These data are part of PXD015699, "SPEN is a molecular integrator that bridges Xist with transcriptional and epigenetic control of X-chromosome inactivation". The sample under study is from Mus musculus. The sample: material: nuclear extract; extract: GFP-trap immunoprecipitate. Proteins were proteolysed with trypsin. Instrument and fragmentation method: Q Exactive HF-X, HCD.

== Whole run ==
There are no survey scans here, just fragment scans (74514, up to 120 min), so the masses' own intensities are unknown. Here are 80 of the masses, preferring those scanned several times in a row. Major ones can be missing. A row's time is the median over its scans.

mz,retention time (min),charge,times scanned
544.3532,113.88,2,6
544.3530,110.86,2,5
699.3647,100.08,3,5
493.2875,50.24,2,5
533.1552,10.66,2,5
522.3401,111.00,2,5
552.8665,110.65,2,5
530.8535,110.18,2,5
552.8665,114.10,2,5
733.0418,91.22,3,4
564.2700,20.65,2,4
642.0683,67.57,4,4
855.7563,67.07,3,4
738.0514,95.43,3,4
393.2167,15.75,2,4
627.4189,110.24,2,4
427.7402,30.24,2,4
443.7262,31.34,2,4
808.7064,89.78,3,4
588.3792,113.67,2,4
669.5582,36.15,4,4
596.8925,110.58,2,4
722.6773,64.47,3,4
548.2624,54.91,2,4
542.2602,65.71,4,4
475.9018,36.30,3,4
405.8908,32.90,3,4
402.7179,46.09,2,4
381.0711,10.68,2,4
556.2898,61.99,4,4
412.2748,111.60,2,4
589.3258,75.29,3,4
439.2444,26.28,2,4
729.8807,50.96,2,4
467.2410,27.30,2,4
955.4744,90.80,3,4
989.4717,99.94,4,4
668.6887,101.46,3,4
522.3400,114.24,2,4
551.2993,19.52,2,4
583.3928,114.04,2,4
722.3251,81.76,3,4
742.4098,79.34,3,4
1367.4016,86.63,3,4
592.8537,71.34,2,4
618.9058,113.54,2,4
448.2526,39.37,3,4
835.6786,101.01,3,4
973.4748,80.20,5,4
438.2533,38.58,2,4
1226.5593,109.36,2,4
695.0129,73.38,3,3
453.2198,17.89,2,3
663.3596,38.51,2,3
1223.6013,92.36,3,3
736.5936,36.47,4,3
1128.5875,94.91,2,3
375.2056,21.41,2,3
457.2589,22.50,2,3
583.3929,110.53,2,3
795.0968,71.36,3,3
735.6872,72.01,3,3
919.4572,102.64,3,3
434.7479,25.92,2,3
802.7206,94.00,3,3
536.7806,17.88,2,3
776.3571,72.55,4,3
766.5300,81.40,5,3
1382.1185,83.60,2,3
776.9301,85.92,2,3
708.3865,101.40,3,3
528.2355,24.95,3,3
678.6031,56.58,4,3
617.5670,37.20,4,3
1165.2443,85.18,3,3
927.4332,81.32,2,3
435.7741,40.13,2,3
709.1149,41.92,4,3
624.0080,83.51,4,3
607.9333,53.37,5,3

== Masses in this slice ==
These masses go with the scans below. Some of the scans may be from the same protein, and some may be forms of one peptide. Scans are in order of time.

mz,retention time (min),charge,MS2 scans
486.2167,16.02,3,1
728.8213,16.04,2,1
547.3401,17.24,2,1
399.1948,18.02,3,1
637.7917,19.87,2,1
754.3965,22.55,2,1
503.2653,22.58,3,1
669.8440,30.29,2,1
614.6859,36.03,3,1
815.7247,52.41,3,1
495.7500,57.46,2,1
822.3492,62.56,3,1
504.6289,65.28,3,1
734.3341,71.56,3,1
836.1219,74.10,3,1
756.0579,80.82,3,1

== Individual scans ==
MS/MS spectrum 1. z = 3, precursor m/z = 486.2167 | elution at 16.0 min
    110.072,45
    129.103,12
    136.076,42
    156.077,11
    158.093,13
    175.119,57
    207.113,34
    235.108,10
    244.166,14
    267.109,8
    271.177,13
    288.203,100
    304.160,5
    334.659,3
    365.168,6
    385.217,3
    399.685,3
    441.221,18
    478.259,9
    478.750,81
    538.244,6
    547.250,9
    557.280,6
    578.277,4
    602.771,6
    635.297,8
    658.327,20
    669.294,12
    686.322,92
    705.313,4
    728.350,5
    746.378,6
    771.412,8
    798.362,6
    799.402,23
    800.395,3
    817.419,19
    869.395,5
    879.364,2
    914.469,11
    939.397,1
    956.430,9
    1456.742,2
Candidates:
1. AYEHSAYGHHER | 99%
Source protein: Msx2-interacting protein (Spen, Q62504)
Annotation:
110.07  imm(H)
136.08  imm(Y)
158.09  y1-NH3
175.12  y1
207.11  a2
235.11  b2
304.16  y2
365.17  y9+++
399.69  y6++
441.22  y3
538.24  y9-H2O++
547.25  y9++
578.28  y4
602.77  y10-H2O++
635.30  y5
798.36  y6
869.40  y7
879.36  b8
939.40  y8-NH3
956.43  y8

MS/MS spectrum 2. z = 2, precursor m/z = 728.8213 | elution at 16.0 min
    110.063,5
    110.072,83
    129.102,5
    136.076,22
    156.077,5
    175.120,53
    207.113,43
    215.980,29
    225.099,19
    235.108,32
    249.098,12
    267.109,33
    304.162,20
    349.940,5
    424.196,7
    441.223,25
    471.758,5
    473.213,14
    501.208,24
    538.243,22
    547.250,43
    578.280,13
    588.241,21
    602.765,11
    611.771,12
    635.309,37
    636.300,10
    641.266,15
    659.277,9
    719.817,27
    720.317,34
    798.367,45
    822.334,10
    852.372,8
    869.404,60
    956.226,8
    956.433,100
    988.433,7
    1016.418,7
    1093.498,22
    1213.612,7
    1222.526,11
The same neutral mass as scan 1, at another charge and at about the same time. The peaks in common include scan 1's y2, y3, y4, y5, y6, y7, y8 and y9++.
Candidates:
1. AYEHSAYGHHER | 99%
Source protein: Msx2-interacting protein (Spen, Q62504)
Annotation:
110.07  imm(H)
136.08  imm(Y)
175.12  y1
207.11  a2
225.10  HS internal
235.11  b2
249.10  EH-H2O internal
267.11  EH internal
304.16  y2
424.20  y3-NH3
441.22  y3
473.21  a4
501.21  b4
538.24  y9-H2O++
547.25  y9++
578.28  y4
588.24  b5
602.77  y10-H2O++
611.77  y10++
635.31  y5
641.27  b6-H2O
659.28  b6
719.82  p-H2O++
720.32  p-NH3++
798.37  y6
822.33  b7
852.37  y7-NH3
869.40  y7
956.43  y8
988.43  a9
1016.42  b9
1093.50  y9
1222.53  y10

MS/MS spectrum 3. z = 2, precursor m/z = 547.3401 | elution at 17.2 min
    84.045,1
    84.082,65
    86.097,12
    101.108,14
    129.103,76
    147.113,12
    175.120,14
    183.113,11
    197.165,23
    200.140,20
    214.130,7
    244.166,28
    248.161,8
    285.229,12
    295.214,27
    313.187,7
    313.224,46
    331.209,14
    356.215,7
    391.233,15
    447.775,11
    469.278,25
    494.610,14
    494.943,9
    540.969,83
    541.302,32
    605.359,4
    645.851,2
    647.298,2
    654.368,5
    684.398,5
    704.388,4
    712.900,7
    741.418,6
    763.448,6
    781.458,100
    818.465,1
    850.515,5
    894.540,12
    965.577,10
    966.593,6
Candidates:
1. KAIPSKPQPK | 99%
Source protein: Msx2-interacting protein (Spen, Q62504)
Annotation:
84.05  imm(Q-NH3)
84.08  imm(K-NH3)
86.10  imm(L/I)
101.11  a1
129.10  y1-H2O
147.11  y1
183.11  b2-NH3
200.14  b2
244.17  y2
285.23  a3
295.21  b3-H2O
313.19  PSK internal
313.22  b3
391.23  y7++
447.78  y8++
469.28  y4
684.40  y6
763.45  y7-H2O
781.46  y7
850.52  b8
894.54  y8
965.58  y9

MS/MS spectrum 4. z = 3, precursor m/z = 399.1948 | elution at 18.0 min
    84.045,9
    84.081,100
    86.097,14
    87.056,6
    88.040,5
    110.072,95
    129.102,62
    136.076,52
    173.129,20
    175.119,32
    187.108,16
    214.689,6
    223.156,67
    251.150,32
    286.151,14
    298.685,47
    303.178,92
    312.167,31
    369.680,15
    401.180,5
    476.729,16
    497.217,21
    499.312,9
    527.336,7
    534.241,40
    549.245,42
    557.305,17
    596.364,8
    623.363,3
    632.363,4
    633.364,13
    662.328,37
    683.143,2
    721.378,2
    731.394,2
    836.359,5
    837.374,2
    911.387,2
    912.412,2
Candidates:
1. KDVDDYERR | 99%
Source protein: Msx2-interacting protein (Spen, Q62504)
Annotation:
84.05  imm(E-H2O)
84.08  imm(K-NH3)
88.04  imm(D)
136.08  imm(Y)
175.12  y1
312.17  y4++
369.68  y5++
476.73  y7++
534.24  y8++
836.36  y6-NH3

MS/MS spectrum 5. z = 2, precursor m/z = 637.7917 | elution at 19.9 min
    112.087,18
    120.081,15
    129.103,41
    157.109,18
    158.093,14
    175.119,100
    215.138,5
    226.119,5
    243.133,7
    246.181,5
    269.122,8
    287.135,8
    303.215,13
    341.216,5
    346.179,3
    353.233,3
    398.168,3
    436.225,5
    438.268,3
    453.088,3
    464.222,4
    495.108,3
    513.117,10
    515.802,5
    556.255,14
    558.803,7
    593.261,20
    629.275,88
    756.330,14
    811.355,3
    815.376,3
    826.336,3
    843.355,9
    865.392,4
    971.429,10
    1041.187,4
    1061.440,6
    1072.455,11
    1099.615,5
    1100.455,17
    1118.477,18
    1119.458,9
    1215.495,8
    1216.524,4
Candidates:
1. RGSYEYSQER | 99%
Source protein: Msx2-interacting protein (Spen, Q62504)
Annotation:
112.09  imm(R-NH3)
157.11  y1-H2O
158.09  y1-NH3
175.12  y1
287.14  y2-NH3
436.23  a4
464.22  b4
593.26  b5
629.28  p-NH3++
756.33  b6
811.36  y6
826.34  b7-NH3
843.36  b7
971.43  b8
1061.44  y8
1100.46  b9
1118.48  y9

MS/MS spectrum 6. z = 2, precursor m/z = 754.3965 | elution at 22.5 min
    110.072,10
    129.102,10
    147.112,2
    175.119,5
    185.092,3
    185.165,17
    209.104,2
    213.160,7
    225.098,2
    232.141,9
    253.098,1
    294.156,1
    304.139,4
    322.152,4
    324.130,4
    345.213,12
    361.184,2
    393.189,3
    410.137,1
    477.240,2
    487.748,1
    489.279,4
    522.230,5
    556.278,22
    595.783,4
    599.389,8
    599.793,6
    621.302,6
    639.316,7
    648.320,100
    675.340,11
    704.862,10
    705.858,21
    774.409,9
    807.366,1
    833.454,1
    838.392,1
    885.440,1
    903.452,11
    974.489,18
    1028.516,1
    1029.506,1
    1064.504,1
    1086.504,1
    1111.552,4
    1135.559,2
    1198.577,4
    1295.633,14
Candidates:
1. VLPSHAEVGEKEGR | 99%
Source protein: Msx2-interacting protein (Spen, Q62504)
Annotation:
110.07  imm(H)
175.12  y1
185.09  PS internal
185.17  a2
209.10  HA internal
213.16  b2
225.10  SH internal
232.14  y2
304.14  PSH-H2O internal
322.15  PSH internal
361.18  y3
393.19  PSHA internal
487.75  y9++
489.28  y4
522.23  PSHAE internal
556.28  y10++
599.79  y11++
621.30  PSHAEV internal
639.32  y12-H2O++
648.32  y12++
675.34  y6
704.86  y13++
774.41  y7
833.45  b8
885.44  y8-H2O
903.45  y8
974.49  y9
1111.55  y10
1198.58  y11
1295.63  y12

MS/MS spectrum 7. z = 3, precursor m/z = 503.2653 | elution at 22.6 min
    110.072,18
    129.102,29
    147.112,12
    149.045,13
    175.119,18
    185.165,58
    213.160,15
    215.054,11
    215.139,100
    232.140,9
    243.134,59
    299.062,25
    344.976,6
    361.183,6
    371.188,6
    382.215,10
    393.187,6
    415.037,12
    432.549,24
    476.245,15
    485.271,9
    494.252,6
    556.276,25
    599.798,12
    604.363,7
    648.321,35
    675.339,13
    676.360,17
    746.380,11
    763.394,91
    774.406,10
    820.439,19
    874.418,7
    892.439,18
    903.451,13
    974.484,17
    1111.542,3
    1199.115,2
Same neutral mass as scan 6, at another charge and at about the same time. Recurring here: scan 6's y6, y7, y8, y9, y10, y10++, y11++ and y12++.
Candidates:
1. VLPSHAEVGEKEGR | 99%
Source protein: Msx2-interacting protein (Spen, Q62504)
Annotation:
110.07  imm(H)
175.12  y1
185.17  a2
213.16  b2
232.14  y2
361.18  y3
393.19  PSHA internal
432.55  y12+++
556.28  y10++
599.80  y11++
648.32  y12++
675.34  y6
774.41  y7
903.45  y8
974.48  y9
1111.54  y10

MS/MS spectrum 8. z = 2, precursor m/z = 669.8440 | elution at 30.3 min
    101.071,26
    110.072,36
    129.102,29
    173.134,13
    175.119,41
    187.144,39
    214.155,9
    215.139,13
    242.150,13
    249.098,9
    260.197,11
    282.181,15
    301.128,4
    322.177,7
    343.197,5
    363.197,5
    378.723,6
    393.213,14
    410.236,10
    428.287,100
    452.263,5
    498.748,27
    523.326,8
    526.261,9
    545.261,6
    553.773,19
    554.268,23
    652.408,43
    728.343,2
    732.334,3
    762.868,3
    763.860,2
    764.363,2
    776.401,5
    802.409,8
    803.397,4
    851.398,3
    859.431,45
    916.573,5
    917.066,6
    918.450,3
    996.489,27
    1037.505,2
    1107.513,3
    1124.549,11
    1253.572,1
Candidates:
1. TLQHGLYYTSR | 99%
Source protein: Msx2-interacting protein (Spen, Q62504)
Annotation:
101.07  imm(Q)
110.07  imm(H)
175.12  y1
187.14  a2
214.16  LQ-CO internal
215.14  b2
242.15  LQ internal
343.20  b3
363.20  y3
498.75  y8++
526.26  y4
553.77  y9-H2O++
554.27  y9-NH3++
802.41  y6
859.43  y7
996.49  y8
1107.51  y9-NH3
1124.55  y9

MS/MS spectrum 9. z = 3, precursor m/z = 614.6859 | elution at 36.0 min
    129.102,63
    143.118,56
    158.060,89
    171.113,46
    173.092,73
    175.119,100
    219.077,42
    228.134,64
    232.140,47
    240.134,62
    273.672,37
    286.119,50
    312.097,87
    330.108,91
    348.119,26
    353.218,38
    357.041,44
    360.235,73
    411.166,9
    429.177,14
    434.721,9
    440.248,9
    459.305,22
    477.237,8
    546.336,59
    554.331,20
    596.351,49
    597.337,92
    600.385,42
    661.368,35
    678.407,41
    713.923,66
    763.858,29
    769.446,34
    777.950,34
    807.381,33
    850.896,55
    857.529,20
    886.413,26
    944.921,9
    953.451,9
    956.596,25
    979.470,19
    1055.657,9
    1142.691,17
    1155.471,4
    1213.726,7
Candidates:
1. TSVQAAAASVVEKPVTRK | 99%
Source protein: Msx2-interacting protein (Spen, Q62504)
Annotation:
129.10  y1-H2O
600.39  y5
661.37  b14-H2O++
678.41  y13++
713.92  y14++
769.45  y15-NH3++
777.95  y15++
857.53  y7
956.60  y8
1055.66  y9
1142.69  y10
1213.73  y11

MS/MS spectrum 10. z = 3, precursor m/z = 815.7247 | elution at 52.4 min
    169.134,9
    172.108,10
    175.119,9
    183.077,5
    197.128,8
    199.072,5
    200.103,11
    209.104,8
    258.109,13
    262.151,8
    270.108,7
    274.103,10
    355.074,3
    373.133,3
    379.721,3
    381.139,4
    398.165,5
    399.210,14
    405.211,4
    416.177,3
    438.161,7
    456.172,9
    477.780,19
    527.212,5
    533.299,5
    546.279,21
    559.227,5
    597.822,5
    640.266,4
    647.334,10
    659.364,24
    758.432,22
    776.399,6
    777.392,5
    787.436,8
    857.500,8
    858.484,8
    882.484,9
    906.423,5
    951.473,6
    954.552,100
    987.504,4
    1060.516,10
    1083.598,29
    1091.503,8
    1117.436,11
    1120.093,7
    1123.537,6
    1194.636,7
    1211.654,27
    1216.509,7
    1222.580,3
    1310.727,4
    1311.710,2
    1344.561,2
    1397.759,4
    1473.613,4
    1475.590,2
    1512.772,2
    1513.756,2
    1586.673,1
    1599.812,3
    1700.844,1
Candidates:
1. QASEGANSTSDSVQEPVVLFHSR | 99%
Source protein: Msx2-interacting protein (Spen, Q62504)
Annotation:
169.13  PV-CO internal
172.11  a2
175.12  y1
183.08  b2-NH3
197.13  PV internal
200.10  b2
258.11  QE internal
262.15  y2
270.11  b3-NH3
274.10  SEG internal
379.72  y6++
398.17  b4-H2O
399.21  y3
416.18  b4
456.17  b5-NH3
477.78  y8++
527.21  b6-NH3
533.30  y9-H2O++
546.28  y4
597.82  y10-NH3++
640.27  b7-H2O
659.36  y5
758.43  y6
857.50  y7
951.47  y17++
954.55  y8
1083.60  y9
1117.44  b12-H2O
1123.54  y21++
1194.64  y10-NH3
1211.65  y10
1216.51  b13-H2O
1310.73  y11
1344.56  b14-H2O
1397.76  y12
1473.61  b15-H2O
1512.77  y13
1599.81  y14

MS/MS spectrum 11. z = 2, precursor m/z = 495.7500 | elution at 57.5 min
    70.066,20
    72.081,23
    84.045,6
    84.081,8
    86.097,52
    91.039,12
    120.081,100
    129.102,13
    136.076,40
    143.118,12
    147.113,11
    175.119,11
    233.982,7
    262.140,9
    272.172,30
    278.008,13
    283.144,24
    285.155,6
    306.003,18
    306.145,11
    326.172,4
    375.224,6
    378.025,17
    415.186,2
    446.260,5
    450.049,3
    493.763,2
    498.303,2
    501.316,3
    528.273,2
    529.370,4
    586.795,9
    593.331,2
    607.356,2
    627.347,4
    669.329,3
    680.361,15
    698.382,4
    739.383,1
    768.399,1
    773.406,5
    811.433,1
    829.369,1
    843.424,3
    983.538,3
Candidates:
1. FYSFALDK | 99%
Source protein: Msx2-interacting protein (Spen, Q62504)
Annotation:
84.08  imm(K-NH3)
86.10  imm(L/I)
120.08  imm(F)
129.10  y1-H2O
136.08  imm(Y)
147.11  y1
262.14  y2
283.14  a2
306.15  SFA internal
375.22  y3
446.26  y4
593.33  y5
680.36  y6
843.42  y7

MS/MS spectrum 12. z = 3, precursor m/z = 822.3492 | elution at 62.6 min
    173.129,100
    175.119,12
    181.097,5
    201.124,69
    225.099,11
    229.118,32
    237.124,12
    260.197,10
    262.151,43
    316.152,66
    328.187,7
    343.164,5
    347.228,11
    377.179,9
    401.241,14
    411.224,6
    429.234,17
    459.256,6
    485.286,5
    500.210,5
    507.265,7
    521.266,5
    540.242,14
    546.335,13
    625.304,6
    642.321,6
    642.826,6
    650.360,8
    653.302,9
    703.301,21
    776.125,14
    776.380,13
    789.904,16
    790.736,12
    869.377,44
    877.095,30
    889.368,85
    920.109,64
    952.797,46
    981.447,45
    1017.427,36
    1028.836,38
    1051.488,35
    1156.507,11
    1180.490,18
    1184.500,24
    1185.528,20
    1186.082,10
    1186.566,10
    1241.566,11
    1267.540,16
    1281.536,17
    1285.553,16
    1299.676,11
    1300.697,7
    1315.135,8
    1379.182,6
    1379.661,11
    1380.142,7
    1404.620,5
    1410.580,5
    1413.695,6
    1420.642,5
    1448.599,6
Candidates:
1. GREFYSEWETYQGEYYDSR | 99%
Source protein: Msx2-interacting protein (Spen, Q62504)
Annotation:
175.12  y1
262.15  y2
377.18  y3
500.21  y8-H2O++
540.24  y4
653.30  b5
703.30  y5
869.38  b7
889.37  y7
1017.43  y8
1156.51  a9
1180.49  y9
1184.50  b9
1267.54  b10-H2O
1281.54  y10
1285.55  b10
1410.58  y11
1448.60  b11

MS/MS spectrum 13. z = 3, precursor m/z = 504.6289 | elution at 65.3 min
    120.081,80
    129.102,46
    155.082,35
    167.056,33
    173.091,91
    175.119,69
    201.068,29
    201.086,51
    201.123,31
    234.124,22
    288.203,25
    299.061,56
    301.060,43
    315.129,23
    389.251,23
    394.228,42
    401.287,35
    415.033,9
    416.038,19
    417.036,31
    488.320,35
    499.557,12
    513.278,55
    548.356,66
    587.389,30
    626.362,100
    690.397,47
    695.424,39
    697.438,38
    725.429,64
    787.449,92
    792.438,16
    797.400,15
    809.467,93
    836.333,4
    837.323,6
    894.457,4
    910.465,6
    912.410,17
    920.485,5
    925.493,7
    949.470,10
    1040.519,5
Candidates:
1. NRLELVPCVVLTR | 99%
Source protein: Msx2-interacting protein (Spen, Q62504)
Annotation:
175.12  y1
389.25  y3
394.23  y7++
488.32  y4
513.28  b4
587.39  y5
626.36  b5
690.40  y6
697.44  a6
725.43  b6
787.45  y7
925.49  b8
Apparently also in the isolation window: AENFFILR (2+), giving b2 201.09, y2 288.20, b3 315.13, y3 401.29, y4 548.36, y5 695.42, y6 809.47

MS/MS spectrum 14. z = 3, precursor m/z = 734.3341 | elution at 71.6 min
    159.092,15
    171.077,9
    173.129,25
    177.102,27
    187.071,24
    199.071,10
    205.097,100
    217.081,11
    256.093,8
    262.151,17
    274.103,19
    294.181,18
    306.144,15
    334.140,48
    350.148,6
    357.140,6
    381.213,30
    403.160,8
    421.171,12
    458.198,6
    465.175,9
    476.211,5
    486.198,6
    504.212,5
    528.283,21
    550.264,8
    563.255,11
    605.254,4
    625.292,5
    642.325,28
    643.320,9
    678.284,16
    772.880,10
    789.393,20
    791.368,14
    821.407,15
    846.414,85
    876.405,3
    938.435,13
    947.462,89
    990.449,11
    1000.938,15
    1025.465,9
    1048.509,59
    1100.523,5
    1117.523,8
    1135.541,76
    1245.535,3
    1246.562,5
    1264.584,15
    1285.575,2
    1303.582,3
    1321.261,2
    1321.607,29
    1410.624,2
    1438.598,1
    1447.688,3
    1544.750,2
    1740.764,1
Candidates:
1. SLSSSREENWSFLDWDSR | 90%
Source protein: Msx2-interacting protein (Spen, Q62504)
Annotation:
159.09  imm(W)
173.13  a2
262.15  y2
563.26  y4
678.28  y5
791.37  y6
876.41  b8
938.44  y7
990.45  b9
1000.94  y16++
1025.47  y8
1245.54  b11-H2O
1410.62  b12
Apparently also in the isolation window: FGESTTGFNFSFK (2+), giving b2 205.10, y2 294.18, b3 334.14, y3 381.21, b4 421.17, y4 528.28, y5 642.33, y6 789.39, y7 846.41, y8 947.46, y9 1048.51, y10 1135.54, y11 1264.58, y12 1321.61

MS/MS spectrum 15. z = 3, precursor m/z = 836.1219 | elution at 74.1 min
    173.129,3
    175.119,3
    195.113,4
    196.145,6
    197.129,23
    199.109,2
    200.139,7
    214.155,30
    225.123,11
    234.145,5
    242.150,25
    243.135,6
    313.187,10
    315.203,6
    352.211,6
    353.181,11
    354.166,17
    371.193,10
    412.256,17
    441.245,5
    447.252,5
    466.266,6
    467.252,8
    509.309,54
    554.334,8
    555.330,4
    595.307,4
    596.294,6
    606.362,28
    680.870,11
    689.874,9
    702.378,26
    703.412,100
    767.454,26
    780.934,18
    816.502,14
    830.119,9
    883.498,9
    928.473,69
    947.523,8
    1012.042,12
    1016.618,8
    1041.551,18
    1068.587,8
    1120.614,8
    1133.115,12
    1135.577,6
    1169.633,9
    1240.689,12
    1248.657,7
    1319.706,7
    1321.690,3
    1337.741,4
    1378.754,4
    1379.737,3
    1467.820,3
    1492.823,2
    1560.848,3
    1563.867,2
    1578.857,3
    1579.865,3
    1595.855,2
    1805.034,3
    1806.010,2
Candidates:
1. QIELEQAVQNIAKLPEPSAAAASK | 99%
Source protein: Msx2-interacting protein (Spen, Q62504)
Annotation:
200.14  AK internal
214.16  a2
225.12  b2-NH3
234.15  y2
242.15  b2
243.14  IE internal
353.18  b3-H2O
354.17  b3-NH3
371.19  b3
447.25  y5
466.27  b4-H2O
467.25  b4-NH3
595.31  b5-H2O
596.29  b5-NH3
702.38  y8
780.93  b14-H2O++
830.12  p-H2O+++
883.50  y18++
928.47  y10
947.52  y19++
1012.04  y20++
1041.55  y11
1068.59  y21++
1133.12  y22++
1135.58  b10-H2O
1240.69  y13
1248.66  b11-H2O
1319.71  b12-H2O
1467.82  y15
1595.86  y16
Apparently also in the isolation window: GALAQLGRPPSASTALSLLPPPPPAK (3+), giving b4 313.19, y3 315.20, y4 412.26, b5 441.25, y5 509.31, b6 554.33, y6 606.36, y7 703.41, b8 767.45, y8 816.50, y10 1016.62, b17 1578.86, b19 1805.03

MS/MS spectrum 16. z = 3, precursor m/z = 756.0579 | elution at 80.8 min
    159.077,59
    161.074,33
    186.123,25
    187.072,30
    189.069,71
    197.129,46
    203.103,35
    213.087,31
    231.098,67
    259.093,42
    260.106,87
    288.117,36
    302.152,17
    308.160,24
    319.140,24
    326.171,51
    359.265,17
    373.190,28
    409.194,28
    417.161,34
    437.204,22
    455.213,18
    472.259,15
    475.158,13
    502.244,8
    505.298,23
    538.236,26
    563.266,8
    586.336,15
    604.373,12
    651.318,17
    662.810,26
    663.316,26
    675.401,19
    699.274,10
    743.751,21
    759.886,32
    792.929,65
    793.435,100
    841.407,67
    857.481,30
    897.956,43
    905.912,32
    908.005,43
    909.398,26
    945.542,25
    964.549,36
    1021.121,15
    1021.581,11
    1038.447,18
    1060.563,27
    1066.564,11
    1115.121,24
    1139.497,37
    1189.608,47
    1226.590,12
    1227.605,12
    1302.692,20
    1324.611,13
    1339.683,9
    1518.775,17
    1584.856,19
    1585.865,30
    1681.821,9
Candidates:
1. GMALVLYSEIEDAQAAVKETK | 99%
Source protein: Msx2-interacting protein (Spen, Q62504)
Annotation:
161.07  a2
189.07  b2
260.11  b3
373.19  b4
472.26  b5
505.30  y4
604.37  y5
675.40  y6
759.89  y14++
857.48  y8-NH3
897.96  y16++
945.54  y9
1060.56  y10
1189.61  y11
1302.69  y12
1518.78  y14
1681.82  y15

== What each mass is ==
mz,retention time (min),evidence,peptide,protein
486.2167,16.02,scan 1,AYEHSAYGHHER,Spen
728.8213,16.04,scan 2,AYEHSAYGHHER,Spen
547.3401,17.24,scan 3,KAIPSKPQPK,Spen
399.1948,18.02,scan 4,KDVDDYERR,Spen
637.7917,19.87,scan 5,RGSYEYSQER,Spen
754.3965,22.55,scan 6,VLPSHAEVGEKEGR,Spen
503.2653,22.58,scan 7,VLPSHAEVGEKEGR,Spen
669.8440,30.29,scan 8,TLQHGLYYTSR,Spen
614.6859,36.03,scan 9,TSVQAAAASVVEKPVTRK,Spen
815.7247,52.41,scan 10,QASEGANSTSDSVQEPVVLFHSR,Spen
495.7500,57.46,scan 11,FYSFALDK,Spen
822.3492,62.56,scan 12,GREFYSEWETYQGEYYDSR,Spen
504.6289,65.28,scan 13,NRLELVPCVVLTR,Spen
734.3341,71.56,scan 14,SLSSSREENWSFLDWDSR,Spen
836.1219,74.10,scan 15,QIELEQAVQNIAKLPEPSAAAASK,Spen
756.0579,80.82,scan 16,GMALVLYSEIEDAQAAVKETK,Spen

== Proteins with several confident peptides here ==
- Scans 1, 2, 3, 4, 5, 6, 7, 8, 9, 10, 11, 12, 13, 14, 15 and 16: 14 peptides of Msx2-interacting protein (Spen, Q62504). These scans cover residues 143-154, 177-187, 554-574, 645-654, 678-696, 892-904, 961-974, 1120-1129, 1212-1220, 1446-1453, 1468-1485, 1579-1601, 1844-1861 and 2176-2199 of its 3644 residues.